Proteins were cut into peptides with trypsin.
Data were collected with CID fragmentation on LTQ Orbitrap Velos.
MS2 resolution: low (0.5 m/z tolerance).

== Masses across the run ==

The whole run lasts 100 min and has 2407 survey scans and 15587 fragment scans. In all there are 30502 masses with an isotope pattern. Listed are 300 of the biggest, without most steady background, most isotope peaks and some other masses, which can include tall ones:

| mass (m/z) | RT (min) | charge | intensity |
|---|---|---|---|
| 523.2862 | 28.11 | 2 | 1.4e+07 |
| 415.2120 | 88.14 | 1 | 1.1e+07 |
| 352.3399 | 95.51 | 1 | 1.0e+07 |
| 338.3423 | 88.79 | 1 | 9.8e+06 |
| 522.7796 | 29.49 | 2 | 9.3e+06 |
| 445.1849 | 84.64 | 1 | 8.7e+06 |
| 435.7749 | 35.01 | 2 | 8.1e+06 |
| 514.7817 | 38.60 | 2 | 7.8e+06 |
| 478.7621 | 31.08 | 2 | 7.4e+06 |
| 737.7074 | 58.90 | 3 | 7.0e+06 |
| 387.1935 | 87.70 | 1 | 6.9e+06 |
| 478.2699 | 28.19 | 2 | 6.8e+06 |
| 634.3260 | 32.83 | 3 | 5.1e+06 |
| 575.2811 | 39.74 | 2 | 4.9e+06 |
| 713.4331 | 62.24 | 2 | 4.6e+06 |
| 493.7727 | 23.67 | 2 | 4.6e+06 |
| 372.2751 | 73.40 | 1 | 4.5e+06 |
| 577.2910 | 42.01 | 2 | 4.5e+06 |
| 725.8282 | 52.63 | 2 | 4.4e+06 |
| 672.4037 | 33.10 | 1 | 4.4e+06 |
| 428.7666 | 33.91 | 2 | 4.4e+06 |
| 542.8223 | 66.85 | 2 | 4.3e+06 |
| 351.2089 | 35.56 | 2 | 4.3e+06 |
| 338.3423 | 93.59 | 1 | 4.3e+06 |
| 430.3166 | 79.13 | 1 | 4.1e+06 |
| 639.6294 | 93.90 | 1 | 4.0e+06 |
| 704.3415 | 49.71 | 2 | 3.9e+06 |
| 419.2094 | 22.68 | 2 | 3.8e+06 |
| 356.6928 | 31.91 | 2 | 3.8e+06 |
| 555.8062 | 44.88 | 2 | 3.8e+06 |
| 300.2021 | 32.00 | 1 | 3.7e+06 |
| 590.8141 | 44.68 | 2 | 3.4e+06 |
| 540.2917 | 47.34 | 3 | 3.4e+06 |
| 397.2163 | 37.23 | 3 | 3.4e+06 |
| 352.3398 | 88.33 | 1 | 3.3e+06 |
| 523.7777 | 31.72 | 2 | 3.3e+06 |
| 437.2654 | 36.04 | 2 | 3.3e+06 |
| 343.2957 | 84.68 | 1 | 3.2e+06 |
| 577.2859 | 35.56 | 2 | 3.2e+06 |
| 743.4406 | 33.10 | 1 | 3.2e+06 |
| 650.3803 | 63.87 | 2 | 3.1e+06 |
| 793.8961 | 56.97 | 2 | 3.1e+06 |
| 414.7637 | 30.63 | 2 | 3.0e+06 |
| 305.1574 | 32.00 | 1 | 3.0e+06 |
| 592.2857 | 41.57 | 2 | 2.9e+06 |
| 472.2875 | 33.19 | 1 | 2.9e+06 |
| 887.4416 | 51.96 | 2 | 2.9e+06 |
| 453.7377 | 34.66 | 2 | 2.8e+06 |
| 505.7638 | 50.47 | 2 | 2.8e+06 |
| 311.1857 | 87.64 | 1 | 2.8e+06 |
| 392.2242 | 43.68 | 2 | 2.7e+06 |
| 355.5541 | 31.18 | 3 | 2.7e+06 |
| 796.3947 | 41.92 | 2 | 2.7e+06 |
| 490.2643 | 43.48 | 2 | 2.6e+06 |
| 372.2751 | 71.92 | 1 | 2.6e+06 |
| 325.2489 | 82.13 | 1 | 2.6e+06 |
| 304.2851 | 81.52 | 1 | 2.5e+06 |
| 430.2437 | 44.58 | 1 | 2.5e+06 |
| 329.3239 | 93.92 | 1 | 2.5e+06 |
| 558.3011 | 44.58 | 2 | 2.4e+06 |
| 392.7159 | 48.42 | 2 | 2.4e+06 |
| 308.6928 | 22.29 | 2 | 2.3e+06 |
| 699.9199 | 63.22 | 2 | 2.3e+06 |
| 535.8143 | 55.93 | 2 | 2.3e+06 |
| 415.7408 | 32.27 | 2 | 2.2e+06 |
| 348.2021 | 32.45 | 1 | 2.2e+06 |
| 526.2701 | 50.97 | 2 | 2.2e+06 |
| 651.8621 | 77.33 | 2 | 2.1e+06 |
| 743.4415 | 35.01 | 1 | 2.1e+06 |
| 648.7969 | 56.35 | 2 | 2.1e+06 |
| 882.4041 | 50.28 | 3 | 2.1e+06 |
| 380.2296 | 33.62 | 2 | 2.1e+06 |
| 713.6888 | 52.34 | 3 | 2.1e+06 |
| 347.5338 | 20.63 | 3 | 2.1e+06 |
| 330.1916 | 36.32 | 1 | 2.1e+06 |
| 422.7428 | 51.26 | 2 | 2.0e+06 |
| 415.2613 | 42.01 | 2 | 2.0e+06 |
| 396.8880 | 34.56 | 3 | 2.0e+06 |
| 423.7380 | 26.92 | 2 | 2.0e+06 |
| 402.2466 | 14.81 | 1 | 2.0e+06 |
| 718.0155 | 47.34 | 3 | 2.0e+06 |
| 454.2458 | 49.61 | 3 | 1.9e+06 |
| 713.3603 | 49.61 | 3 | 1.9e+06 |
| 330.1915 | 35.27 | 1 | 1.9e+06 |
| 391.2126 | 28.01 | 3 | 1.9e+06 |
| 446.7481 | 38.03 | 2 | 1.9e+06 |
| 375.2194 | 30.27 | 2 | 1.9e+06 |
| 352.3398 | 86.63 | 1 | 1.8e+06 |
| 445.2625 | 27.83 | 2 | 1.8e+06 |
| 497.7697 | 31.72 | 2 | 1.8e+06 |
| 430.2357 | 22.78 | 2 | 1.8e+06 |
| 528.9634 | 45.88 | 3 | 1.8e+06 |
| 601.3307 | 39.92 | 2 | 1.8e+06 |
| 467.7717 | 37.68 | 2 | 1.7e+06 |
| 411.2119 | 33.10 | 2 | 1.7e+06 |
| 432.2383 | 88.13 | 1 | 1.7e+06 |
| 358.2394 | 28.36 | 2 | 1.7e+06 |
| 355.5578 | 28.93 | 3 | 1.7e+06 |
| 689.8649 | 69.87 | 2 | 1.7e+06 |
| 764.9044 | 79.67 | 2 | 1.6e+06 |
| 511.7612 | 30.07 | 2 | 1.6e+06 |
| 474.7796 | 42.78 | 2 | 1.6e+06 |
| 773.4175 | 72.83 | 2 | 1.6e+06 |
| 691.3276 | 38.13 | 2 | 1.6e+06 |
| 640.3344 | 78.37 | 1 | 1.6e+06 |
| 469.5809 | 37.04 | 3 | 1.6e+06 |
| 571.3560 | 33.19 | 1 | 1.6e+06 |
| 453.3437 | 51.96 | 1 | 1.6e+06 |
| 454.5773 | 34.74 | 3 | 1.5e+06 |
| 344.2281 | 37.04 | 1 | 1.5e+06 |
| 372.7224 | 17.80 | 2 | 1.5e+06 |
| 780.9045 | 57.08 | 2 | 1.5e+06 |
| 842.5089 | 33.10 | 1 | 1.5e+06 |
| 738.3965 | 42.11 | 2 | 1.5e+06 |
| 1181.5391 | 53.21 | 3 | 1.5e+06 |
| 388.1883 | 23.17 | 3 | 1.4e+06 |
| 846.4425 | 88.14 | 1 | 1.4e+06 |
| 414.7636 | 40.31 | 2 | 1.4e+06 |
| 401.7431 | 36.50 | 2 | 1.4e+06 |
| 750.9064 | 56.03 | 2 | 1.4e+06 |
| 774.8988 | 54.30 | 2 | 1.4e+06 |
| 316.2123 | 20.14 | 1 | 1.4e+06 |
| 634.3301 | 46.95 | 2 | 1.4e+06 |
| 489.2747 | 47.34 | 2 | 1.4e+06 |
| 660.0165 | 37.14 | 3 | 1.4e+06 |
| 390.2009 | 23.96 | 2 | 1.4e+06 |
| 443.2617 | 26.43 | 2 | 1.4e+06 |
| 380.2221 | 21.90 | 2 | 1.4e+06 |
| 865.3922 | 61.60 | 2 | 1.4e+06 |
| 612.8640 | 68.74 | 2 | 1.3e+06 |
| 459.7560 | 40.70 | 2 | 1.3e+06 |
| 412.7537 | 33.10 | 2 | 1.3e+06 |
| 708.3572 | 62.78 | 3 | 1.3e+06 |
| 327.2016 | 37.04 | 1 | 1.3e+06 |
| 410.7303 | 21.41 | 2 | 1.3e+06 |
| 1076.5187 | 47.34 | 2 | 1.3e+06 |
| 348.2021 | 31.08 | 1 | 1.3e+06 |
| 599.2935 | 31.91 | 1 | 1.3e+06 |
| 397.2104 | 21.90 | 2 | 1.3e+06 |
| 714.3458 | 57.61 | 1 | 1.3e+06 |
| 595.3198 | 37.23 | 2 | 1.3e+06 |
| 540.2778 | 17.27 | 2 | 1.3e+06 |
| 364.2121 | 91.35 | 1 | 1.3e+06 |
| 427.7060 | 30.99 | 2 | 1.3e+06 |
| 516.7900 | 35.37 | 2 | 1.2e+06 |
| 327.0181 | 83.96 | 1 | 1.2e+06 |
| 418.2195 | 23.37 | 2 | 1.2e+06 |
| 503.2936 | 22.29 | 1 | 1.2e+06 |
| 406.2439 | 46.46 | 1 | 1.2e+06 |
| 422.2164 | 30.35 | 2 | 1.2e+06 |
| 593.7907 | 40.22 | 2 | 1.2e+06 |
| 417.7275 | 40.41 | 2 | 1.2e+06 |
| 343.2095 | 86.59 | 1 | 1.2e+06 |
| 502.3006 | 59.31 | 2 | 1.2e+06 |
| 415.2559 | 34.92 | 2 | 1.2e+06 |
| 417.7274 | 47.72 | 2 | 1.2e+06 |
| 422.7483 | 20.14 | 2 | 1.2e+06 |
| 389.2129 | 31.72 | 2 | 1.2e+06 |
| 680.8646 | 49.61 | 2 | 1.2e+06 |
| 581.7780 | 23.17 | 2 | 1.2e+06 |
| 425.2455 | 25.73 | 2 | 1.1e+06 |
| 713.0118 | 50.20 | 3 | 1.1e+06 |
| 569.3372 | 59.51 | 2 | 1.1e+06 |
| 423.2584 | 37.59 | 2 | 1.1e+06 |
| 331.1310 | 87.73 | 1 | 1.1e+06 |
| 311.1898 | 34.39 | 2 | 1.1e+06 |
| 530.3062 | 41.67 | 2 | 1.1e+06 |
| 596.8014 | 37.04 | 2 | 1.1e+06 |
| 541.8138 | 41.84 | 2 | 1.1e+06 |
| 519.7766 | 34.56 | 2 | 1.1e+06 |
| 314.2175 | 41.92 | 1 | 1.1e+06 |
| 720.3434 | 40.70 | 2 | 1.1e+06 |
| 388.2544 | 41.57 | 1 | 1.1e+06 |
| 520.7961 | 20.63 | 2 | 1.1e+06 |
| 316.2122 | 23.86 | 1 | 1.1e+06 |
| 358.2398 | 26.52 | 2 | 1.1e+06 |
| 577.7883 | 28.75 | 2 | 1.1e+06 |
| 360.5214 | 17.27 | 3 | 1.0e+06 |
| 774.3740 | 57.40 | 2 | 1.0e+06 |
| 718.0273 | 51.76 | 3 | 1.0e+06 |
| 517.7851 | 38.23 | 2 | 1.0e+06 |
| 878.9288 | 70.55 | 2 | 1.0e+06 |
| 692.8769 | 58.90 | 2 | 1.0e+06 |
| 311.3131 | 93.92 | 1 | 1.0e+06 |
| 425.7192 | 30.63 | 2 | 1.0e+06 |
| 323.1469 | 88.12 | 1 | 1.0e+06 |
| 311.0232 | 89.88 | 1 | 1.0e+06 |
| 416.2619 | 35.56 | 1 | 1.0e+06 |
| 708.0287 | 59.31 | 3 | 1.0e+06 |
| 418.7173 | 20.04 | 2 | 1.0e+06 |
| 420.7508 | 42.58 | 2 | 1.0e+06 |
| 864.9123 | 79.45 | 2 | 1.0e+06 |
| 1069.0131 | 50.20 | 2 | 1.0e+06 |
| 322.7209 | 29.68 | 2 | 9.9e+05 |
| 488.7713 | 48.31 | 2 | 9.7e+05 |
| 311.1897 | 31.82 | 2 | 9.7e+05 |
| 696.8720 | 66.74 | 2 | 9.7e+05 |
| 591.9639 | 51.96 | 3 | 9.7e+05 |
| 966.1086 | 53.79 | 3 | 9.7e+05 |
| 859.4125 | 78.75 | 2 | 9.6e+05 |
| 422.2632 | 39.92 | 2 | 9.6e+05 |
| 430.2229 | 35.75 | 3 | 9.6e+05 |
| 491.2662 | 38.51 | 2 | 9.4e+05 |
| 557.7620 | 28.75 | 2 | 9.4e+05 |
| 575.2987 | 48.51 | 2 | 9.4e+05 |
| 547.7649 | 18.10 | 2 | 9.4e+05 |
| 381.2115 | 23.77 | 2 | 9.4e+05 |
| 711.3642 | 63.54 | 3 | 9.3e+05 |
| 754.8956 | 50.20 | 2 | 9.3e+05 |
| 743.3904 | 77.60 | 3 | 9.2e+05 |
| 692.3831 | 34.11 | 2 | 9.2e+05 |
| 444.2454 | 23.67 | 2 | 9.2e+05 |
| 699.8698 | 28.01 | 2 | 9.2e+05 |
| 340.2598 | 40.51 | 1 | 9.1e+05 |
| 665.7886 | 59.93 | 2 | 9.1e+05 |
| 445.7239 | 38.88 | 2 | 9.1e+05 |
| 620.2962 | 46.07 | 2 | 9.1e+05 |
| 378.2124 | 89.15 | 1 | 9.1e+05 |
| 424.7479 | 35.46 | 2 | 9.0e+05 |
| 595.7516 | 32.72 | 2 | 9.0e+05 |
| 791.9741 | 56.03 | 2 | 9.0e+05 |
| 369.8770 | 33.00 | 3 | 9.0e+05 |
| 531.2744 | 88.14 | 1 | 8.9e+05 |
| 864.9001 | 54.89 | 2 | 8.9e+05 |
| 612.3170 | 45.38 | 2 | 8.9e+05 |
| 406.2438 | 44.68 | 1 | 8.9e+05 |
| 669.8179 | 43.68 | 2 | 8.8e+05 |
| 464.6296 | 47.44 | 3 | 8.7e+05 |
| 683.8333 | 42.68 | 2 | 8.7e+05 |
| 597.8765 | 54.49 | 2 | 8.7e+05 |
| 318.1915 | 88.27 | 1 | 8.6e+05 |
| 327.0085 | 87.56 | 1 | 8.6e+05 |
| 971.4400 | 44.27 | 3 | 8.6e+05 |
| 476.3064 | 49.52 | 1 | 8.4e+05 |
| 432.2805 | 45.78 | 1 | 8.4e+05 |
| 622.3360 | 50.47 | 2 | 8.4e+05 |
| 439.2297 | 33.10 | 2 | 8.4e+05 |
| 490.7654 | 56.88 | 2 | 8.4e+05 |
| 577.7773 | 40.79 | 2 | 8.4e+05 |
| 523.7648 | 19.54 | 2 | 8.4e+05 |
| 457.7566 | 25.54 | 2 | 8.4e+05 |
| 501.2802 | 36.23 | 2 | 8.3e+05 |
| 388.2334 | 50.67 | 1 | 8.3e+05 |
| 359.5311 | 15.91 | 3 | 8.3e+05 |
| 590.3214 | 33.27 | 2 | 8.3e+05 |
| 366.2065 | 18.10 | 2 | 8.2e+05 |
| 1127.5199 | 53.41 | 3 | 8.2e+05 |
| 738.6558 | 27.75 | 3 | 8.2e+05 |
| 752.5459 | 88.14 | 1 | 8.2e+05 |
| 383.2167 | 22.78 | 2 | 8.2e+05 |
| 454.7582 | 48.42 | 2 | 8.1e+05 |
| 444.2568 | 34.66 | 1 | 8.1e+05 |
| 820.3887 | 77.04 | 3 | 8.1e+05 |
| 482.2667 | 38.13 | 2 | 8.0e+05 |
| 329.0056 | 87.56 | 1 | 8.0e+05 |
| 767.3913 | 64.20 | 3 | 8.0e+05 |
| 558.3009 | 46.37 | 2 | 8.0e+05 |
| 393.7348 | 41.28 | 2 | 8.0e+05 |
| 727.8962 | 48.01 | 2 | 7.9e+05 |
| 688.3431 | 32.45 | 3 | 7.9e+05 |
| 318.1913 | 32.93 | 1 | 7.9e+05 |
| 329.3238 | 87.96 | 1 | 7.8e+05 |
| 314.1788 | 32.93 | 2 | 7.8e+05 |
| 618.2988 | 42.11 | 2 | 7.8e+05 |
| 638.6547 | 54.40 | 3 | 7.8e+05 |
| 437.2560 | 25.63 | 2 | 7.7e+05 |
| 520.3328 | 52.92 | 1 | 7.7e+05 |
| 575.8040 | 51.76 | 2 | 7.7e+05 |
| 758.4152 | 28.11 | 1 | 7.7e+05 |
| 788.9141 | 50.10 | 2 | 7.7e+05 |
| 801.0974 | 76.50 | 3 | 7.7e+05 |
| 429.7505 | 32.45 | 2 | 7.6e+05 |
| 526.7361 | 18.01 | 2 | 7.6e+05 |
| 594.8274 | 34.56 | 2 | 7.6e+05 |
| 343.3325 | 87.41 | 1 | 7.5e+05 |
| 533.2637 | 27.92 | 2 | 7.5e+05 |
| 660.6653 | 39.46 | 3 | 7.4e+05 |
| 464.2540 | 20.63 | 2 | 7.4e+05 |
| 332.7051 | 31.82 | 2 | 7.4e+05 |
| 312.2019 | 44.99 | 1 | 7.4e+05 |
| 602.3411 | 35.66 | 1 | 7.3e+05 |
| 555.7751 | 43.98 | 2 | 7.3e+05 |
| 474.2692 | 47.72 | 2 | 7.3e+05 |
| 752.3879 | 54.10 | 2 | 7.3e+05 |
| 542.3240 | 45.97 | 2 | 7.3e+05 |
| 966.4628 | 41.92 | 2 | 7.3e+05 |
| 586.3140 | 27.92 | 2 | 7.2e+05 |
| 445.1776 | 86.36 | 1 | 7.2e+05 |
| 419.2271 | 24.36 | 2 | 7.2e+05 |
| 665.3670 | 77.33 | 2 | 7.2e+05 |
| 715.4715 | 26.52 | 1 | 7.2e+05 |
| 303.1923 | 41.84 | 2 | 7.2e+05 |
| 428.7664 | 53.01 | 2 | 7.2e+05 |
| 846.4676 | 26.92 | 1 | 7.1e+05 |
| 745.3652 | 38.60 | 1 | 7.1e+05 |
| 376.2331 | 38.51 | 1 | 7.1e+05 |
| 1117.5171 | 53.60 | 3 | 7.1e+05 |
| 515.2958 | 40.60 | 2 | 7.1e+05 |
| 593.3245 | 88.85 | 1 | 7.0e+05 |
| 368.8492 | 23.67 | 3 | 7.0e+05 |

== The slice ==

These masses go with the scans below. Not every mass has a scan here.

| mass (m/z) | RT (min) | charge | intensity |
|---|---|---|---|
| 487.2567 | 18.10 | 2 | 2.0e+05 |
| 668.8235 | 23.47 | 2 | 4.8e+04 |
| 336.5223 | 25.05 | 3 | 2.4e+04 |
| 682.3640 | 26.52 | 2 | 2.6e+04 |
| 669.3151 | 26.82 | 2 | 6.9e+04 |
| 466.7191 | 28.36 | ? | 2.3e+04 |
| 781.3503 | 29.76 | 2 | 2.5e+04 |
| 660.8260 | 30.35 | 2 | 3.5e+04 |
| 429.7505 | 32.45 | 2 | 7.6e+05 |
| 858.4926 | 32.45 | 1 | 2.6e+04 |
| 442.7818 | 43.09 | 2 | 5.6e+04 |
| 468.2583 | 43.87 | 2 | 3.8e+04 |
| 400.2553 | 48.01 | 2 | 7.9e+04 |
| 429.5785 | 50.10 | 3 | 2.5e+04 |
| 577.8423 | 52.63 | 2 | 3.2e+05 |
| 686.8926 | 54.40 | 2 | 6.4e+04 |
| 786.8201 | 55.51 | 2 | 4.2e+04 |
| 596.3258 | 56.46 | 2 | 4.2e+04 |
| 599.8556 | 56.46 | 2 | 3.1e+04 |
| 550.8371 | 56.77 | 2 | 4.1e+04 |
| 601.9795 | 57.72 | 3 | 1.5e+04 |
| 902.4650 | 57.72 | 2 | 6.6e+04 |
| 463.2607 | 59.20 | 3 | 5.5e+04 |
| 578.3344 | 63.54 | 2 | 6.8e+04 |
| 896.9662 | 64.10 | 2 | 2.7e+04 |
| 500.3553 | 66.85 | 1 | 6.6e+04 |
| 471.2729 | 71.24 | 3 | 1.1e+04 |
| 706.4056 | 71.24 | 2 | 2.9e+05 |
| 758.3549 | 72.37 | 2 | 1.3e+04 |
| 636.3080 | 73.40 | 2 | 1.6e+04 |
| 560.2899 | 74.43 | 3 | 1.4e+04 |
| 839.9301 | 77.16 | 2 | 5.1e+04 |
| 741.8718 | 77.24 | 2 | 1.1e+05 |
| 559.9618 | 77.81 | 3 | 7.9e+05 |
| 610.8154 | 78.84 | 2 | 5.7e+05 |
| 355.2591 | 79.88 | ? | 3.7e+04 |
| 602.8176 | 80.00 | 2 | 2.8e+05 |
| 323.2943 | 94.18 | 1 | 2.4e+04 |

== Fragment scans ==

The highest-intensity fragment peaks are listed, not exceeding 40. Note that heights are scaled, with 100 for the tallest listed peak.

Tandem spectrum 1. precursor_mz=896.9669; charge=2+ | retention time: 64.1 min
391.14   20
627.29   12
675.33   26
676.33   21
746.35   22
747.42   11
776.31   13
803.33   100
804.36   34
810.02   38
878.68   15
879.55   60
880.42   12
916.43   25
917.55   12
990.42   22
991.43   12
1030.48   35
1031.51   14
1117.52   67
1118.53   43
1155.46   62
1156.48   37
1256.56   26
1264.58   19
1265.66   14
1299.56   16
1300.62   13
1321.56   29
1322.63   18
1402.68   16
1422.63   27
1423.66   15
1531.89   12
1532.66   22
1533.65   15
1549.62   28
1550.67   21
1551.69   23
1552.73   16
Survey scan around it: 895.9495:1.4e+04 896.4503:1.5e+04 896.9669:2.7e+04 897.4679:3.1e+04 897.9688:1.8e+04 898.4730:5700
Peptide call: LQETGFSNLGAGNLFPK
ID confidence: confident, 99%
Ion assignments: 391.14: y3, 675.33: y6, 746.35: y7, 747.42: y7 13C, 776.31: y15++, 803.33: y8, 804.36: y8 13C, 916.43: y9, 917.55: y9 13C, 990.42: b9, 991.43: b9 13C, 1030.48: y10, 1031.51: y10 13C, 1117.52: y11, 1264.58: y12, 1265.66: y12 13C, 1321.56: y13, 1322.63: y13 13C, 1402.68: b14, 1422.63: y14, 1423.66: y14 13C, 1532.66: b15-NH3, 1549.62: b15, 1550.67: b15 13C, 1551.69: y15, 1552.73: y15 13C

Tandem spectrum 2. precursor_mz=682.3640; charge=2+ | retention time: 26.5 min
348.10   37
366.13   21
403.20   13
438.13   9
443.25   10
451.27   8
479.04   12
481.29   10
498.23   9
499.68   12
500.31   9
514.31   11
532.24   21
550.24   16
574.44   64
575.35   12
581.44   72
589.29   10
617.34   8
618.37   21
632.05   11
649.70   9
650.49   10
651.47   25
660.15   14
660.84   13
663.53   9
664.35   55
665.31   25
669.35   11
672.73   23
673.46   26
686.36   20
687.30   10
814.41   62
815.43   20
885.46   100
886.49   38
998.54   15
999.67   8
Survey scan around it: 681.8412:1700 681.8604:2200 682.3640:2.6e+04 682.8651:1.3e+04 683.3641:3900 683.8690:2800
Peptide call: TTYIAKPGEVER
ID confidence: confident, 99%
Ion assignments: 348.10: b3-H2O, 366.13: b3, 403.20: y3, 443.25: y8++, 451.27: a4, 532.24: y4 or b5-H2O, 550.24: b5, 581.44: y10++, 589.29: y5, 632.05: y11++, 673.46: precursor-H2O++, 686.36: y6, 687.30: y6 13C, 814.41: y7, 885.46: y8, 886.49: y8 13C, 998.54: y9, 999.67: y9 13C

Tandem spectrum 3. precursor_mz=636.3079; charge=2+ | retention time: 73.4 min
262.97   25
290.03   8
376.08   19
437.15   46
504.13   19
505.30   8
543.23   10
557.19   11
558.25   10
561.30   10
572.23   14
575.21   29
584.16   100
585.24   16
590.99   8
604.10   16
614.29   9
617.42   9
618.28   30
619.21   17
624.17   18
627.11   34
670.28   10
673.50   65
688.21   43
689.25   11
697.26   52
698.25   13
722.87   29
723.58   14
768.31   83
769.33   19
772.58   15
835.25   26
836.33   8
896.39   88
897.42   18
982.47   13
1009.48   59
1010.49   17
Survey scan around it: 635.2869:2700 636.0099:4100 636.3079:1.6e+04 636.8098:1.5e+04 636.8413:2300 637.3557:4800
Peptide call: DM(ox)IQALFFDR
ID confidence: confident, 99%
Ion assignments: 262.97: b2, 290.03: y2, 376.08: b3, 437.15: y3, 504.13: b4, 557.19: b5-H2O, 575.21: b5, 584.16: y4, 585.24: y4 13C, 627.11: precursor-H2O++, 670.28: b6-H2O, 688.21: b6, 689.25: b6 13C, 697.26: y5, 698.25: y5 13C, 768.31: y6, 769.33: y6 13C, 835.25: b7, 836.33: b7 13C, 896.39: y7, 897.42: y7 13C, 982.47: b8, 1009.48: y8, 1010.49: y8 13C

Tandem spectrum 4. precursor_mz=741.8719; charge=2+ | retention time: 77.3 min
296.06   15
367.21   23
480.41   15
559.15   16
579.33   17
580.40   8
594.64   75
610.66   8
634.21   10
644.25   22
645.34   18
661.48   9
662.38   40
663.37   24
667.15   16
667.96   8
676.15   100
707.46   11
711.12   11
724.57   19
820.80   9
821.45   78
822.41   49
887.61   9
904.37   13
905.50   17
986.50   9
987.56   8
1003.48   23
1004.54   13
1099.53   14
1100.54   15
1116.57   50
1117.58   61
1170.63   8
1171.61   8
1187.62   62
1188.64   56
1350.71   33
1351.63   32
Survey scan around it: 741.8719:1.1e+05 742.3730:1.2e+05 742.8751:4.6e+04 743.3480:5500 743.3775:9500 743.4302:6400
Peptide call: FNTWINQVIAYN
ID confidence: confident, 99%
Ion assignments: 296.06: y2, 367.21: y3, 480.41: y4, 579.33: y5, 580.40: y5 13C, 644.25: b5-H2O, 662.38: b5, 707.46: y6, 821.45: y7, 822.41: y7 13C, 904.37: b7, 986.50: b8-NH3, 1003.48: b8, 1004.54: b8 13C, 1099.53: b9-NH3, 1116.57: b9, 1170.63: b10-NH3, 1187.62: b10, 1188.64: b10 13C, 1350.71: b11, 1351.63: b11 13C

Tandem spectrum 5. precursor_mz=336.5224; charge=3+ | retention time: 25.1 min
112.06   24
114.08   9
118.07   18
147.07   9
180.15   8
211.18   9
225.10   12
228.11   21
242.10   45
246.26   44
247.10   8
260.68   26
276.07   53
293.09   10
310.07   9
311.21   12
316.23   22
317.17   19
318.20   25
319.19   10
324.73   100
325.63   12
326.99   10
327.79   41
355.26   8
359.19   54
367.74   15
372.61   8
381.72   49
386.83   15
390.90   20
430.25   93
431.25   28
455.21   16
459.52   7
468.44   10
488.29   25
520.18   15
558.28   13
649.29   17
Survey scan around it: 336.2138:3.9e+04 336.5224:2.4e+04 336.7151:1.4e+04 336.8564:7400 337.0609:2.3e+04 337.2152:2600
Peptide call: ARYEEIVK
ID confidence: confident, 98%
Ion assignments: 147.07: y1, 180.15: y3++, 228.11: b2, 246.26: y2, 260.68: b4++, 316.23: b5-H2O++, 359.19: y3, 372.61: b6-H2O++, 381.72: b6++, 390.90: y6++, 488.29: y4, 520.18: b4, 649.29: b5

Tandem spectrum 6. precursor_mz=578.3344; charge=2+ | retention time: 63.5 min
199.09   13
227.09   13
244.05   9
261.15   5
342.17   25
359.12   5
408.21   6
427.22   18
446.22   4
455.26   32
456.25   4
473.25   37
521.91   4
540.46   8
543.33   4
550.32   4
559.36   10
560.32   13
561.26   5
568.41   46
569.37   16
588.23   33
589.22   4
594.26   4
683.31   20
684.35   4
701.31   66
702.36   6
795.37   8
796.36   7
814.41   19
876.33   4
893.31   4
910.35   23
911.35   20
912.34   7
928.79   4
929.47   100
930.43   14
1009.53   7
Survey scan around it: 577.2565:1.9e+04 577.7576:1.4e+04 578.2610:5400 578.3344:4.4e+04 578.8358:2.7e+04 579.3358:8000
Peptide call: LIDIIN(deam)PTQK
ID confidence: confident, 99%
Ion assignments: 199.09: a2, 227.09: b2, 342.17: b3, 359.12: y3-NH3, 427.22: a4, 455.26: b4, 473.25: y4, 521.91: y9++, 550.32: b5-H2O, 568.41: b5, 588.23: y5, 589.22: y5 13C, 683.31: b6 or y6-H2O, 701.31: y6, 702.36: y6 13C, 814.41: y7, 929.47: y8, 930.43: y8 13C, 1009.53: b9

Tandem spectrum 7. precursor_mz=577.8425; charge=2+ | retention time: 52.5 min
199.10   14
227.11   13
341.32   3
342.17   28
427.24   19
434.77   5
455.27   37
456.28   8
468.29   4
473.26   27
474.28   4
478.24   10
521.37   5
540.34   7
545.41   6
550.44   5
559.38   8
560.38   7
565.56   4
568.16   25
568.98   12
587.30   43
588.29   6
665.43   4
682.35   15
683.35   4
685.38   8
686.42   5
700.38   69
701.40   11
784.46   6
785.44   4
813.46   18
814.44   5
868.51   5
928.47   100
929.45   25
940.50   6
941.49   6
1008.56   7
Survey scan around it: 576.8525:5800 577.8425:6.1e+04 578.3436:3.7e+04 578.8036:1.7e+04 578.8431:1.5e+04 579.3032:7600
Relative to scan 6, the neutral mass is about 0.98 Da lighter. The peaks in common include scan 6's b2, b3, b4 and y4.
Peptide call: LIDIINPTQK
ID confidence: confident, 99%
Ion assignments: 199.10: a2, 227.11: b2, 342.17: b3, 427.24: a4, 455.27: b4, 473.26: y4, 474.28: y4 13C, 521.37: y9++, 540.34: a5, 550.44: b5-H2O, 587.30: y5, 588.29: y5 13C, 665.43: b6-NH3, 682.35: b6, 700.38: y6, 701.40: y6 13C, 813.46: y7, 814.44: y7 13C, 928.47: y8, 929.45: y8 13C, 1008.56: b9

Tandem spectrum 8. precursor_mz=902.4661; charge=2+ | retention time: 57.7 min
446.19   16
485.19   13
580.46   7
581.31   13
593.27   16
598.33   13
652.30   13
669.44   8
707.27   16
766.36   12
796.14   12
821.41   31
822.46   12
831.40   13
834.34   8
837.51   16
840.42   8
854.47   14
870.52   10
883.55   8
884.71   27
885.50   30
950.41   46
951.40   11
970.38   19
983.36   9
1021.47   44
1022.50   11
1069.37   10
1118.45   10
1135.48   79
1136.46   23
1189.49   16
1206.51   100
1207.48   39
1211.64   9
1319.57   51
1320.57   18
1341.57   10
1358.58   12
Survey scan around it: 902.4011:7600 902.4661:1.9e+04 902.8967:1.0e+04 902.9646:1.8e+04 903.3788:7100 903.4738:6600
Peptide call: VLNSAIANAENNFGLEK
ID confidence: confident, 99%
Ion assignments: 446.19: y4, 485.19: b5, 580.46: b6-H2O, 581.31: b6-NH3, 593.27: y5, 598.33: b6, 652.30: b7-NH3, 669.44: b7, 707.27: y6, 766.36: b8-NH3, 821.41: y7, 822.46: y7 13C, 854.47: b9, 950.41: y8, 951.40: y8 13C, 983.36: b10, 1021.47: y9, 1022.50: y9 13C, 1118.45: y10-NH3, 1135.48: y10, 1136.46: y10 13C, 1189.49: y11-NH3, 1206.51: y11, 1207.48: y11 13C, 1211.64: b12, 1319.57: y12, 1320.57: y12 13C, 1341.57: b13-NH3, 1358.58: b13

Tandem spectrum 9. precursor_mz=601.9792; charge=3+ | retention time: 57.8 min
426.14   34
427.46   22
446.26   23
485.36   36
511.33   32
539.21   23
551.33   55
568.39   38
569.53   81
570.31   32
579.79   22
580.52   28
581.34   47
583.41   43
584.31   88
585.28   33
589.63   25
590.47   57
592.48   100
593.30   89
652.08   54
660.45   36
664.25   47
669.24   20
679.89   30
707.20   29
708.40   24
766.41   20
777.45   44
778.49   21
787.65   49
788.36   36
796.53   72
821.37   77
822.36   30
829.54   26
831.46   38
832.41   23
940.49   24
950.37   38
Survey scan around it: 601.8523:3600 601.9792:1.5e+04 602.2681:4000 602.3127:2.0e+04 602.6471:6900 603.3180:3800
The same neutral mass as scan 8, at another charge and at about the same time. Recurring here: that scan's b5, b7, y4, y6, y7 and y8.
Peptide call: VLNSAIANAENNFGLEK
ID confidence: confident, 99%
Ion assignments: 446.26: y4, 485.36: b5, 511.33: y9++, 568.39: y10++, 660.45: y12++, 669.24: b7, 679.89: b13++, 707.20: y6, 796.53: y15++, 821.37: y7, 822.36: y7 13C, 829.54: b16++, 950.37: y8

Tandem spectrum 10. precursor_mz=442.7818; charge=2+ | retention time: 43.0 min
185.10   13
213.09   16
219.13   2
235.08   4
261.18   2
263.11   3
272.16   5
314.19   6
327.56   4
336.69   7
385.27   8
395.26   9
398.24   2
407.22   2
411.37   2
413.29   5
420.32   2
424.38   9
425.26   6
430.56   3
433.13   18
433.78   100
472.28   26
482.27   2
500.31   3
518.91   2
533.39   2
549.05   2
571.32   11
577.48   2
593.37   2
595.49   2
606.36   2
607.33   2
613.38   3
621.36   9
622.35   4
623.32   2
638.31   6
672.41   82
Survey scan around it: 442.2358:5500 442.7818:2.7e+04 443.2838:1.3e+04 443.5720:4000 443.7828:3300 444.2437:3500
Peptide call: LVTVSLPR
ID confidence: confident, 99%
Ion assignments: 185.10: a2, 213.09: b2, 272.16: y2, 314.19: b3, 336.69: y6++, 385.27: y3, 395.26: b4-H2O, 413.29: b4, 433.78: precursor-H2O++, 472.28: y4, 482.27: b5-H2O, 500.31: b5, 571.32: y5, 613.38: b6, 672.41: y6

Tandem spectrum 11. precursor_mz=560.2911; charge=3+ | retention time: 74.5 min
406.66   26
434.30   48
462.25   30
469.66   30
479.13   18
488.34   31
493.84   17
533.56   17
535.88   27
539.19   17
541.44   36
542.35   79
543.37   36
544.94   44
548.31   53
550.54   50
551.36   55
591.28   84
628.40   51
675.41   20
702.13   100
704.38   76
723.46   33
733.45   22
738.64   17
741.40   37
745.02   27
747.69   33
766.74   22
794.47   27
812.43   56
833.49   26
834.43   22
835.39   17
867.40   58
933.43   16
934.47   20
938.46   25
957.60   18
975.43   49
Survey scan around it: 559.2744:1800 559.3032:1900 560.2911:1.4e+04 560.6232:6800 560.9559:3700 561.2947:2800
Peptide call: IATVGDAIAYIEEN(deam)AK
ID confidence: fairly confident, 85%
Ion assignments: 406.66: b9++, 434.30: y7++, 462.25: y4, 469.66: y8++, 488.34: b10++, 535.88: b11-H2O++, 539.19: b6-H2O, 544.94: b11++, 591.28: y5, 628.40: b7, 704.38: y6, 741.40: b8, 747.69: y14++, 766.74: b15++, 794.47: b9-H2O, 812.43: b9, 867.40: y7, 938.46: y8, 975.43: b10

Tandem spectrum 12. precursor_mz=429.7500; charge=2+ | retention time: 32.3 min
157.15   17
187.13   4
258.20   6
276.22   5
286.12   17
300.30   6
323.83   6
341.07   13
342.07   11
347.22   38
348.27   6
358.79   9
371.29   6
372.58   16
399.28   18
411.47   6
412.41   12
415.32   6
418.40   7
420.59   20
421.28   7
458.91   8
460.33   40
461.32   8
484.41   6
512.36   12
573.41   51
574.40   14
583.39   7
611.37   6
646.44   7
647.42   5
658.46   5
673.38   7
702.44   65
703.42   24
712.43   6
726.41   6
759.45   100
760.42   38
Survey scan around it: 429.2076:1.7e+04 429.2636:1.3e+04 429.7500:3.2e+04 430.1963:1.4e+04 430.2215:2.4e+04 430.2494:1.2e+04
Peptide call: VGELIAEK
ID confidence: confident, 99%
Ion assignments: 157.15: b2, 276.22: y2, 286.12: b3, 347.22: y3, 399.28: b4, 420.59: precursor-H2O++, 460.33: y4, 461.32: y4 13C, 484.41: a5, 512.36: b5, 573.41: y5, 574.40: y5 13C, 583.39: b6, 702.44: y6, 703.42: y6 13C, 712.43: b7, 759.45: y7, 760.42: y7 13C

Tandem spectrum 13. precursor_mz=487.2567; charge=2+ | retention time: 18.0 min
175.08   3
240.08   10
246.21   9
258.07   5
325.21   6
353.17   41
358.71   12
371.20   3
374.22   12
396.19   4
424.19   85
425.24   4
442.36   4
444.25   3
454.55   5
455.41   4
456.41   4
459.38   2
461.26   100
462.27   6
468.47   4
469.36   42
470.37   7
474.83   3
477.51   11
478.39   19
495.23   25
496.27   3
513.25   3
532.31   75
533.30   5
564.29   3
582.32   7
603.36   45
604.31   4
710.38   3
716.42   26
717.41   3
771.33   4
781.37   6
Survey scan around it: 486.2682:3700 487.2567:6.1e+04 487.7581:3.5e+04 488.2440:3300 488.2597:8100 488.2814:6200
Peptide call: EQLAASQAR
ID confidence: confident, 99%
Ion assignments: 175.08: y1, 240.08: b2-H2O, 246.21: y2, 258.07: b2, 353.17: b3-H2O, 358.71: y7++, 371.20: b3, 374.22: y3, 424.19: b4-H2O, 442.36: b4, 444.25: y4-NH3, 461.26: y4, 462.27: y4 13C, 478.39: precursor-H2O++, 495.23: b5-H2O, 513.25: b5, 532.31: y5, 533.30: y5 13C, 582.32: b6-H2O, 603.36: y6, 604.31: y6 13C, 710.38: b7-H2O, 716.42: y7, 717.41: y7 13C, 781.37: b8-H2O

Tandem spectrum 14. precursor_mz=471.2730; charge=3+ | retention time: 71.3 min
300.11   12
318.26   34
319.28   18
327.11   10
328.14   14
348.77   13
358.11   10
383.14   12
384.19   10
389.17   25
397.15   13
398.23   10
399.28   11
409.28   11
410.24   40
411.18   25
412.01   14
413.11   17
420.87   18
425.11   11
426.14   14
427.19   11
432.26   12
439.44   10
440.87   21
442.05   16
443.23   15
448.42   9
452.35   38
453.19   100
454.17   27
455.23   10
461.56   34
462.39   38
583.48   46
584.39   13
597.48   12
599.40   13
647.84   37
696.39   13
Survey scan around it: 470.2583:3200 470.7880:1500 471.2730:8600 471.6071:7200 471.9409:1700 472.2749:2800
Peptide call: LELPSGVEVEIKV
ID confidence: fairly confident, 90%
Ion assignments: 328.14: a3, 348.77: b7++, 453.19: b4, 454.17: b4 13C, 647.84: b12++, 696.39: b7

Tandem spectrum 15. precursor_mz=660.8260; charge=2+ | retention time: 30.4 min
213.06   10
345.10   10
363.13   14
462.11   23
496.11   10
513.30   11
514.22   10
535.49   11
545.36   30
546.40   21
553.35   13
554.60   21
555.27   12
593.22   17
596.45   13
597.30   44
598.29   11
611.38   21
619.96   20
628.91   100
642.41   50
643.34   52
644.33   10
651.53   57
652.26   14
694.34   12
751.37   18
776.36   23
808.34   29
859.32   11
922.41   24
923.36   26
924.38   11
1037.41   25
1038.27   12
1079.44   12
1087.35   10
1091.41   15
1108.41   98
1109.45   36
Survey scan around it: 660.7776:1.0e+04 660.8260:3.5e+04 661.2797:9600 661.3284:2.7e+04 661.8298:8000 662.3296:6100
Peptide call: VIADNGGTMVESK
ID confidence: confident, 99%
Ion assignments: 213.06: b2, 345.10: y3-H2O, 363.13: y3, 462.11: y4 or y9++, 496.11: b5-NH3, 513.30: b5, 593.22: y5, 611.38: y12++, 651.53: precursor-H2O++, 694.34: y6, 751.37: y7, 808.34: y8, 859.32: b9, 922.41: y9, 1037.41: y10, 1038.27: y10 13C, 1087.35: b11, 1091.41: y11-NH3, 1108.41: y11, 1109.45: y11 13C

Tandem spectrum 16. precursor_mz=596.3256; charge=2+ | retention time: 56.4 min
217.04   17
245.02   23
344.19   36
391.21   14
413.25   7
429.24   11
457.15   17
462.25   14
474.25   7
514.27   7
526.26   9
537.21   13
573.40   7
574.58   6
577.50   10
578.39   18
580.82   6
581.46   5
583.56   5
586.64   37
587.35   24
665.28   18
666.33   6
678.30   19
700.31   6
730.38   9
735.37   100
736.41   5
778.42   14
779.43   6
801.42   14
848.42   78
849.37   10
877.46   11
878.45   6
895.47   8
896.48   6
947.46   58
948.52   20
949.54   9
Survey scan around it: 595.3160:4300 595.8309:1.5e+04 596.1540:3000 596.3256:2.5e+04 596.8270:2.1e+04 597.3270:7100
Peptide call: MLVIGSEAPFK
ID confidence: confident, 99%
Ion assignments: 217.04: a2, 245.02: b2, 344.19: b3, 391.21: y3, 429.24: a4, 457.15: b4, 462.25: y4, 474.25: y9++, 514.27: b5, 587.35: precursor-H2O++, 678.30: y6, 730.38: b7, 735.37: y7, 736.41: y7 13C, 801.42: b8, 848.42: y8, 849.37: y8 13C, 947.46: y9, 948.52: y9 13C

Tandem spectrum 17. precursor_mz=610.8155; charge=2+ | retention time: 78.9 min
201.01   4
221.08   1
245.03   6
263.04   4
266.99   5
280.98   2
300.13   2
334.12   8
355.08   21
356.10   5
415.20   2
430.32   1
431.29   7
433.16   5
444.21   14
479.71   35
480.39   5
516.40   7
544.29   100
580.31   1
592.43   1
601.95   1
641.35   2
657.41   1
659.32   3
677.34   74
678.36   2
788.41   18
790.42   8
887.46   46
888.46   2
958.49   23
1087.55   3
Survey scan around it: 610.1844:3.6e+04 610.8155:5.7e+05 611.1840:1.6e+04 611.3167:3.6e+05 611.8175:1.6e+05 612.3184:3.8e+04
Peptide call: IM(ox)GLLPFVAED
ID confidence: confident, 99%
Ion assignments: 245.03: y2-H2O, 263.04: y2, 300.13: b3-H2O, 334.12: y3, 415.20: y4-H2O, 431.29: b4, 433.16: y4, 516.40: a5, 544.29: b5, 641.35: b6, 659.32: y6-H2O, 677.34: y6, 678.36: y6 13C, 788.41: b7, 790.42: y7, 887.46: b8, 888.46: b8 13C, 958.49: b9, 1087.55: b10

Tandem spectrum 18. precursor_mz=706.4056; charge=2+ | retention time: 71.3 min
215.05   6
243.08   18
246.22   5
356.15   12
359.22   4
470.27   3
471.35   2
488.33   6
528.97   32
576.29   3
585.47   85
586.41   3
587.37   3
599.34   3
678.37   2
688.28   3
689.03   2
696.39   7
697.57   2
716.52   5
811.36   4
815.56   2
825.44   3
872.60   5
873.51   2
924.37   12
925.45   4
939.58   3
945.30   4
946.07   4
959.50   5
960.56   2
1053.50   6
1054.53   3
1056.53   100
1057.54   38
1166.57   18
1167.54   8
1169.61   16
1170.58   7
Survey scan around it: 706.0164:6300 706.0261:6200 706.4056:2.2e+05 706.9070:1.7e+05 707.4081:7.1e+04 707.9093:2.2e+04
Peptide call: LELPSGVEVEIKV
ID confidence: confident, 99%
Ion assignments: 215.05: a2, 243.08: b2, 246.22: y2, 356.15: b3, 359.22: y3, 470.27: y4-H2O, 488.33: y4, 528.97: y10++, 576.29: y11-H2O++, 585.47: y11++, 587.37: y5, 678.37: b7-H2O, 696.39: b7, 697.57: b7 13C, 716.52: y6, 815.56: y7, 825.44: b8, 872.60: y8, 873.51: y8 13C, 924.37: b9, 925.45: b9 13C, 959.50: y9, 960.56: y9 13C, 1053.50: b10, 1054.53: b10 13C, 1056.53: y10, 1057.54: y10 13C, 1166.57: b11, 1167.54: b11 13C, 1169.61: y11, 1170.58: y11 13C

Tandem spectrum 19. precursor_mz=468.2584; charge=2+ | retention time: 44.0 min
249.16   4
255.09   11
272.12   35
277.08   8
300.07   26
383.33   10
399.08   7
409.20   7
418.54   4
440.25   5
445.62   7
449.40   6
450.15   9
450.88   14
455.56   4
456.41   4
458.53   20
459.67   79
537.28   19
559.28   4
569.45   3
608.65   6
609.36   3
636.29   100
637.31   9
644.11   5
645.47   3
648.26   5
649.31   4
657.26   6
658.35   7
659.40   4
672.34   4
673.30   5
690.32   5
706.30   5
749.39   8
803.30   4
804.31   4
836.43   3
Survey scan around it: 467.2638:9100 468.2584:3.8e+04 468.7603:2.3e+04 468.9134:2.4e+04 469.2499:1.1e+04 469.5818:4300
Peptide call: WIVQYAR
ID confidence: confident, 99%
Ion assignments: 272.12: a2, 300.07: b2, 399.08: b3, 409.20: y3, 459.67: precursor-H2O++, 537.28: y4, 636.29: y5, 637.31: y5 13C, 672.34: b5-H2O, 673.30: b5-NH3, 690.32: b5, 749.39: y6

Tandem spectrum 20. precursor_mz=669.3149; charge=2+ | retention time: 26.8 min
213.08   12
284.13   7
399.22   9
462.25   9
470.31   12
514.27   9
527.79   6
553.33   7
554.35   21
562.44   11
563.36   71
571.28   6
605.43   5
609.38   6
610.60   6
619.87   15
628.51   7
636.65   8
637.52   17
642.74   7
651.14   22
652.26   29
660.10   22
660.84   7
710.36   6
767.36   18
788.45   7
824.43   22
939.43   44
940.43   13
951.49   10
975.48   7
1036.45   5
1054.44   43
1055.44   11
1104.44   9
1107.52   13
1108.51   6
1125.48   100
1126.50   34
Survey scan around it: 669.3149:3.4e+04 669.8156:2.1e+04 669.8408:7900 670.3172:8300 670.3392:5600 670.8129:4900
Compared with scan 15, this peptide measures about 16.98 Da heavier. Recurring here: scan 15's b2. Moved by the same mass, divided by the ion's charge: that scan's b11 to 1104.44, y9 to 939.43, y10 to 1054.44, y11 to 1125.48, y12++ to 619.87.
Peptide call: VIADN(deam)GGTM(ox)VESK
ID confidence: confident, 99%
Ion assignments: 213.08: b2, 284.13: b3, 399.22: b4, 462.25: y4, 470.31: y9++, 514.27: b5, 527.79: y10++, 553.33: b6-H2O, 554.35: b6-NH3 or y11-H2O++, 563.36: y11++, 571.28: b6, 609.38: y5, 619.87: y12++, 660.10: precursor-H2O++, 710.36: y6, 767.36: y7, 824.43: y8, 939.43: y9, 940.43: y9 13C, 975.48: b10, 1036.45: y10-H2O, 1054.44: y10, 1055.44: y10 13C, 1104.44: b11, 1107.52: y11-H2O, 1125.48: y11, 1126.50: y11 13C

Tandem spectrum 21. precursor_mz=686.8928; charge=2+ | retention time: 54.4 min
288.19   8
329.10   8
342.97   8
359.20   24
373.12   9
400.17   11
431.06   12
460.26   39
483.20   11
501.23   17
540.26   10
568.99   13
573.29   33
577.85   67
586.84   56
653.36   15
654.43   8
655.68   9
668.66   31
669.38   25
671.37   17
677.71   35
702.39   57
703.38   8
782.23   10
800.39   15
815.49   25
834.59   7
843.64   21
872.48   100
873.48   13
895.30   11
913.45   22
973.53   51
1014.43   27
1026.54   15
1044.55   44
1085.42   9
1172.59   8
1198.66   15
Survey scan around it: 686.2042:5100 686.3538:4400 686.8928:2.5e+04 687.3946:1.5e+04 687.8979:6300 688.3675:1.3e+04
Peptide call: SLQATGLEITAIR
ID confidence: confident, 99%
Ion assignments: 288.19: y2, 329.10: b3, 359.20: y3, 400.17: b4, 460.26: y4, 483.20: b5-H2O, 501.23: b5, 540.26: b6-H2O, 573.29: y5, 577.85: y11-H2O++, 586.84: y11++, 653.36: b7-H2O, 654.43: b7-H2O 13C, 671.37: b7, 677.71: precursor-H2O++, 702.39: y6, 703.38: y6 13C, 800.39: b8, 815.49: y7, 872.48: y8, 873.48: y8 13C, 913.45: b9, 973.53: y9, 1014.43: b10, 1026.54: y10-H2O, 1044.55: y10, 1085.42: b11, 1172.59: y11, 1198.66: b12

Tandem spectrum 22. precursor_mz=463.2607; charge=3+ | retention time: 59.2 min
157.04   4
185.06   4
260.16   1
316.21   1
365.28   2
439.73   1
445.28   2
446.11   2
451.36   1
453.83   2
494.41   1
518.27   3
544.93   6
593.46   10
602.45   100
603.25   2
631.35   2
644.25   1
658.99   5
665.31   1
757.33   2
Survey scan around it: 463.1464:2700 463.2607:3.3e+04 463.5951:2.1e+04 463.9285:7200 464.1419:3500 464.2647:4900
Peptide call: ALDTDKIIEELK
ID confidence: confident, 99%
Ion assignments: 157.04: a2, 185.06: b2, 260.16: y2, 518.27: y4, 544.93: y9++, 593.46: y10-H2O++, 602.45: y10++, 631.35: y5, 644.25: b6, 658.99: y11++, 757.33: b7

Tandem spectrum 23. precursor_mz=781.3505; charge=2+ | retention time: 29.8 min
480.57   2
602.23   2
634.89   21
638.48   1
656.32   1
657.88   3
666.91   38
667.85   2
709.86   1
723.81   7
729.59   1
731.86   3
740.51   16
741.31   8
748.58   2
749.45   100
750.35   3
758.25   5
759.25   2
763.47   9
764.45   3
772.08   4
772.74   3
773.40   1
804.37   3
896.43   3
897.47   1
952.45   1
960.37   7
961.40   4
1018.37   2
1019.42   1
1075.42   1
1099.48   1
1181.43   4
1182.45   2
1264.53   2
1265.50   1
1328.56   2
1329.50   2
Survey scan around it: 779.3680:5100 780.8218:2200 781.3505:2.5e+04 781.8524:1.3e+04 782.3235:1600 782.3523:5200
Peptide call: NDGSLDRPYYM(ox)SK
ID confidence: confident, 98%
Ion assignments: 480.57: y7++, 602.23: b6, 657.88: y11-H2O++, 666.91: y11++, 758.25: b7, 759.25: b7 13C, 804.37: y6, 960.37: y7, 961.40: y7 13C, 1018.37: b9, 1019.42: b9 13C, 1181.43: b10, 1182.45: b10 13C, 1328.56: b11, 1329.50: b11 13C

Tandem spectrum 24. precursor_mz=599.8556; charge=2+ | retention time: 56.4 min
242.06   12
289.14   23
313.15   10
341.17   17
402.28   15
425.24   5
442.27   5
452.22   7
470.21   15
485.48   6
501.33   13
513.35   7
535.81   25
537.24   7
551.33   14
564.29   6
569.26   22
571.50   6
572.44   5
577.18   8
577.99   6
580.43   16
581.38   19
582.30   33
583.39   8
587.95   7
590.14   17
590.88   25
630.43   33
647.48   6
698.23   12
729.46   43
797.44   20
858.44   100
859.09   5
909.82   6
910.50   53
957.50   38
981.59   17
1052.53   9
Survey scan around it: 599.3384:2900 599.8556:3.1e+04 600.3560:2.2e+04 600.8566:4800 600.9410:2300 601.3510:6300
Peptide call: GALVEVEVLAAK
ID confidence: confident, 99%
Ion assignments: 242.06: b3, 289.14: y3, 313.15: a4, 341.17: b4, 402.28: y4, 442.27: a5, 452.22: b5-H2O, 470.21: b5, 501.33: y5, 535.81: y10++, 551.33: b6-H2O, 569.26: b6, 571.50: y11++, 590.88: precursor-H2O++, 630.43: y6, 698.23: b7, 729.46: y7, 797.44: b8, 858.44: y8, 910.50: b9, 957.50: y9, 981.59: b10, 1052.53: b11

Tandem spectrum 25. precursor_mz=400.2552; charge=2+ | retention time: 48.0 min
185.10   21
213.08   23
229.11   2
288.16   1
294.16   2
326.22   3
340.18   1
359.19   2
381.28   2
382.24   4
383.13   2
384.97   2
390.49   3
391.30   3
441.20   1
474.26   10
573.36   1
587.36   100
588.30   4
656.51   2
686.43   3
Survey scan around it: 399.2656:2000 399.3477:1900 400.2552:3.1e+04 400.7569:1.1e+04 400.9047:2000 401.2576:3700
Peptide call: LVLDAIR
ID confidence: confident, 98%
Ion assignments: 185.10: a2, 213.08: b2, 288.16: y2, 294.16: y5++, 326.22: b3, 359.19: y3, 391.30: precursor-H2O++, 441.20: b4, 474.26: y4, 587.36: y5, 588.30: y5 13C, 686.43: y6

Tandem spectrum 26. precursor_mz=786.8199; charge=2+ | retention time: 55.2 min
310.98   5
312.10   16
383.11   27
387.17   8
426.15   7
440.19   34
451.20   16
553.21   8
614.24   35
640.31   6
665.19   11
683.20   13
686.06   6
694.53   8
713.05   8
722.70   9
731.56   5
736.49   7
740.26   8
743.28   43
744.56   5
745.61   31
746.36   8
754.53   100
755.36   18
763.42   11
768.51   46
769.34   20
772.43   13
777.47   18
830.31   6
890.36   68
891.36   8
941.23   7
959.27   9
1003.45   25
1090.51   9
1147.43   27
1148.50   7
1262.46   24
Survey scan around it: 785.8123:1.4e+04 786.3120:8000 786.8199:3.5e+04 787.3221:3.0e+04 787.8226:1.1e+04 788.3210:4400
Peptide call: M(ox)YDGSLFEYM(ox)ER
ID confidence: confident, 99%
Ion assignments: 310.98: b2, 426.15: b3, 451.20: y3, 614.24: y4, 665.19: b6-H2O, 683.20: b6, 743.28: y5, 830.31: b7, 890.36: y6, 891.36: y6 13C, 941.23: b8-H2O, 959.27: b8, 1003.45: y7, 1090.51: y8, 1147.43: y9, 1148.50: y9 13C, 1262.46: y10

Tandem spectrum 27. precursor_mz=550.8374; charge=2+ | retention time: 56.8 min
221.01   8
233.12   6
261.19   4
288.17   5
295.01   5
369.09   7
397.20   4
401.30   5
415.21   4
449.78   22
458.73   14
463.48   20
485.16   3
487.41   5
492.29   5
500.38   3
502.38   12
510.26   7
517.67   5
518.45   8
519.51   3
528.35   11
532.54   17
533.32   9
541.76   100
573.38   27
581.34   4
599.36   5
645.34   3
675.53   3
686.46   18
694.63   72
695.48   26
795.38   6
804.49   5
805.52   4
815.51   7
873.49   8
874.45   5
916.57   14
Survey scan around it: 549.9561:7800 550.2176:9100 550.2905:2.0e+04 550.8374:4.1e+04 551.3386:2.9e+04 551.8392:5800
Peptide call: SSLLTPTIIR
ID confidence: confident, 98%
Ion assignments: 502.38: y4, 541.76: precursor-H2O++

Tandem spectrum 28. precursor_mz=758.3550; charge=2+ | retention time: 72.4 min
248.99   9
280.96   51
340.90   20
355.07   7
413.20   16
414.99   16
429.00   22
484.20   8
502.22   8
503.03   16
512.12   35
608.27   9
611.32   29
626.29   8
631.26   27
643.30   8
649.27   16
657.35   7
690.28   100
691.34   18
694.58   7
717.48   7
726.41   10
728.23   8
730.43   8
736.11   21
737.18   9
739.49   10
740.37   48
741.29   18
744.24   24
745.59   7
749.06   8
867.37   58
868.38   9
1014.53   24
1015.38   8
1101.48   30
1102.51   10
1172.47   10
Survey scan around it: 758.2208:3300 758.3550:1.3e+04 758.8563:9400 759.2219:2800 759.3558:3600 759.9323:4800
Peptide call: DDIASFLPAYM(ox)EK
ID confidence: confident, 99%
Ion assignments: 414.99: b4, 484.20: b5-H2O, 502.22: b5, 631.26: b6-H2O, 643.30: y11++, 649.27: b6, 657.35: y5, 744.24: b7-H2O, 867.37: y7, 868.38: y7 13C, 1014.53: y8, 1015.38: y8 13C, 1101.48: y9, 1102.51: y9 13C, 1172.47: y10

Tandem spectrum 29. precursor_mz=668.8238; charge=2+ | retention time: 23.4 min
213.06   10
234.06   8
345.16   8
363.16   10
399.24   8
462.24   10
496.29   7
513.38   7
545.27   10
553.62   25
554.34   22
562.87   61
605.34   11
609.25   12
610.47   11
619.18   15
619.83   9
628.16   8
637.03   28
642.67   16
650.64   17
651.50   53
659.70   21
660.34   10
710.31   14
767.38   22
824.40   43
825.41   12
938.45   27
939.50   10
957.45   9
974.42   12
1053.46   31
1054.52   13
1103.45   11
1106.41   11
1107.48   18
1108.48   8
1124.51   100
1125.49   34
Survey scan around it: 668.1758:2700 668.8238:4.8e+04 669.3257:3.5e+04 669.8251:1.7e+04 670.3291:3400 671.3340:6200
Relative to scan 20, this peptide measures about 0.98 Da lighter. Recurring here: scan 20's b2, b4, y4, y5, y6, y7, y8 and y11++.
Peptide call: VIADNGGTM(ox)VESK
ID confidence: confident, 99%
Ion assignments: 213.06: b2, 234.06: y2, 345.16: y3-H2O, 363.16: y3, 399.24: b4, 462.24: y4, 496.29: b5-NH3, 513.38: b5, 562.87: y11++, 609.25: y5, 659.70: precursor-H2O++, 710.31: y6, 767.38: y7, 824.40: y8, 825.41: y8 13C, 938.45: y9, 939.50: y9 13C, 957.45: b10-NH3, 974.42: b10, 1053.46: y10, 1054.52: y10 13C, 1103.45: b11, 1107.48: y11-NH3, 1108.48: y11-NH3 13C, 1124.51: y11, 1125.49: y11 13C

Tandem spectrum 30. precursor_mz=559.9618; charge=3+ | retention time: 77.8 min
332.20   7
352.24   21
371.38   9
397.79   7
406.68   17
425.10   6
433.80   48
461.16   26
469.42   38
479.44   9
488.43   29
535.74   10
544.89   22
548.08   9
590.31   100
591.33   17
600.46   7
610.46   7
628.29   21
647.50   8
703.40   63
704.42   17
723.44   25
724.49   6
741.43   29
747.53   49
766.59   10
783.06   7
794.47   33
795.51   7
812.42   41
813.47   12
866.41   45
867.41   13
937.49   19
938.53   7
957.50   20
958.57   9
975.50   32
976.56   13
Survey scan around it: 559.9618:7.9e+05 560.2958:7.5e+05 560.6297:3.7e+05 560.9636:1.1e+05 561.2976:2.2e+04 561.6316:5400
Against scan 11, the neutral mass is about 0.99 Da lighter. Shared peaks include scan 11's b9, b9++, b10, b10++, b11++, b15++, y8++ and y14++.
Peptide call: IATVGDAIAYIEENAK
ID confidence: confident, 99%
Ion assignments: 332.20: y3, 352.24: y6++, 371.38: b8++, 397.79: b9-H2O++, 406.68: b9++, 433.80: y7++, 461.16: y4, 469.42: y8++, 479.44: b10-H2O++, 488.43: b10++, 535.74: b11-H2O++, 544.89: b11++, 590.31: y5, 591.33: y5 13C, 628.29: b7, 647.50: y12++, 703.40: y6, 704.42: y6 13C, 723.44: b8-H2O, 724.49: b8-H2O 13C, 741.43: b8, 747.53: y14++, 766.59: b15++, 783.06: y15++, 794.47: b9-H2O, 795.51: b9-H2O 13C, 812.42: b9, 813.47: b9 13C, 866.41: y7, 867.41: y7 13C, 937.49: y8, 938.53: y8 13C, 957.50: b10-H2O, 958.57: b10-H2O 13C, 975.50: b10, 976.56: b10 13C

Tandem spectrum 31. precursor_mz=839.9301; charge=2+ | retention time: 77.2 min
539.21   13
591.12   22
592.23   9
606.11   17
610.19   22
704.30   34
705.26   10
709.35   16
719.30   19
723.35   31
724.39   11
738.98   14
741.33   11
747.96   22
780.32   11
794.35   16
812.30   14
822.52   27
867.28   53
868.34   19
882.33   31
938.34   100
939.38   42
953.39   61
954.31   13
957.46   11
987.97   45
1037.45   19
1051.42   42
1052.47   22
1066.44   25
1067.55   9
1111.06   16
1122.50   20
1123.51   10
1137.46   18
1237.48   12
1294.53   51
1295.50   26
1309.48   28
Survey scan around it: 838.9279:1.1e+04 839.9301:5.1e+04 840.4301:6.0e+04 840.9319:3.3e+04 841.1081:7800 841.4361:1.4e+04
Same neutral mass as scan 11, in a different charge state, but 3 min later. Recurring here: that scan's b8, b9, y5, y6, y7, y8 and y14++.
Peptide call: IATVGDAIAYIEEN(deam)AK
ID confidence: fairly confident, 95%
Ion assignments: 539.21: b6-H2O, 591.12: y5, 592.23: y5 13C, 610.19: b7-H2O, 704.30: y6, 705.26: y6 13C, 723.35: b8-H2O, 724.39: b8-H2O 13C, 741.33: b8, 747.96: y14++, 794.35: b9-H2O, 812.30: b9, 867.28: y7, 868.34: y7 13C, 938.34: y8, 939.38: y8 13C, 957.46: b10-H2O, 1051.42: y9, 1052.47: y9 13C, 1122.50: y10, 1123.51: y10 13C, 1237.48: y11, 1294.53: y12, 1295.50: y12 13C

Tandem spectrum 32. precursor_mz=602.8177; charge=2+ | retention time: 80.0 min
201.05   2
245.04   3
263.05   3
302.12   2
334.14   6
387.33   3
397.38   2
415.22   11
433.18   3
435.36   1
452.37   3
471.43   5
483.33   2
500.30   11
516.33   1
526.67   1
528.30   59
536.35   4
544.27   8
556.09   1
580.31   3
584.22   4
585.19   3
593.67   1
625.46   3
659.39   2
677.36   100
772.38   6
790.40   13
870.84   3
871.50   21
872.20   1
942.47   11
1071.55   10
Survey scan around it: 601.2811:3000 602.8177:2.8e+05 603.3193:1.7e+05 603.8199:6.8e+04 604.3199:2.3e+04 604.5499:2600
Against scan 17, the neutral mass is about 16.00 Da lighter. The peaks in common include scan 17's y2, y3, y4, y6 and y7. Shifted by that mass: that scan's b4 to 415.22, b5 to 528.30, b6 to 625.46, b8 to 871.50, b10 to 1071.55.
Peptide call: IMGLLPFVAED
ID confidence: confident, 99%
Ion assignments: 263.05: y2, 302.12: b3, 334.14: y3, 387.33: a4, 415.22: b4, 433.18: y4, 500.30: a5, 528.30: b5, 580.31: y5, 625.46: b6, 659.39: y6-H2O, 677.36: y6, 790.40: y7, 871.50: b8, 942.47: b9 or y9-H2O, 1071.55: b10

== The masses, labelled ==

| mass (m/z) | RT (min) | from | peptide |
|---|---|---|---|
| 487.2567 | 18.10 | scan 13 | EQLAASQAR |
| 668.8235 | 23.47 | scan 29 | VIADNGGTM(ox)VESK |
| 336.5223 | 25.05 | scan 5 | ARYEEIVK |
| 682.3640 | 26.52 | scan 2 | TTYIAKPGEVER |
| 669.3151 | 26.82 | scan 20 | VIADN(deam)GGTM(ox)VESK |
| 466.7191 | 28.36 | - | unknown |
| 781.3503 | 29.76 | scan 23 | NDGSLDRPYYM(ox)SK |
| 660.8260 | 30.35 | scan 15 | VIADNGGTMVESK |
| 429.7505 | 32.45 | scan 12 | VGELIAEK |
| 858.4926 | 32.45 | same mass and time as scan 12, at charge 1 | VGELIAEK |
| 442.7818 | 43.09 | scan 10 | LVTVSLPR |
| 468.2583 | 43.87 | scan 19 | WIVQYAR |
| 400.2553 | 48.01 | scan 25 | LVLDAIR |
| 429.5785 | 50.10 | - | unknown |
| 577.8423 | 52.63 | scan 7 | LIDIINPTQK |
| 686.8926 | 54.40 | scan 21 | SLQATGLEITAIR |
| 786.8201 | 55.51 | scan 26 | M(ox)YDGSLFEYM(ox)ER |
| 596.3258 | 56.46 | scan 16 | MLVIGSEAPFK |
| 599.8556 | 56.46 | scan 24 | GALVEVEVLAAK |
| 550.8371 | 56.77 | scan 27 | SSLLTPTIIR |
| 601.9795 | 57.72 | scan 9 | VLNSAIANAENNFGLEK |
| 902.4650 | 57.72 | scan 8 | VLNSAIANAENNFGLEK |
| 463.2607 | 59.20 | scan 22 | ALDTDKIIEELK |
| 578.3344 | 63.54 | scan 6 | LIDIIN(deam)PTQK |
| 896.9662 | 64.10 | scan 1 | LQETGFSNLGAGNLFPK |
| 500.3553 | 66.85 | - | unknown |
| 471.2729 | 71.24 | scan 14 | LELPSGVEVEIKV |
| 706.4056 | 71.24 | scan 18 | LELPSGVEVEIKV |
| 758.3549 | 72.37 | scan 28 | DDIASFLPAYM(ox)EK |
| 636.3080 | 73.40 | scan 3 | DM(ox)IQALFFDR |
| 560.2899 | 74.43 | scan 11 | IATVGDAIAYIEEN(deam)AK |
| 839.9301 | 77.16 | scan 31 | IATVGDAIAYIEEN(deam)AK |
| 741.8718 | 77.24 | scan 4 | FNTWINQVIAYN |
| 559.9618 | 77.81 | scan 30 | IATVGDAIAYIEENAK |
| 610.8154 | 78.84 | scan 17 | IM(ox)GLLPFVAED |
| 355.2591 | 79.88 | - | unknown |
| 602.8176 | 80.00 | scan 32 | IMGLLPFVAED |
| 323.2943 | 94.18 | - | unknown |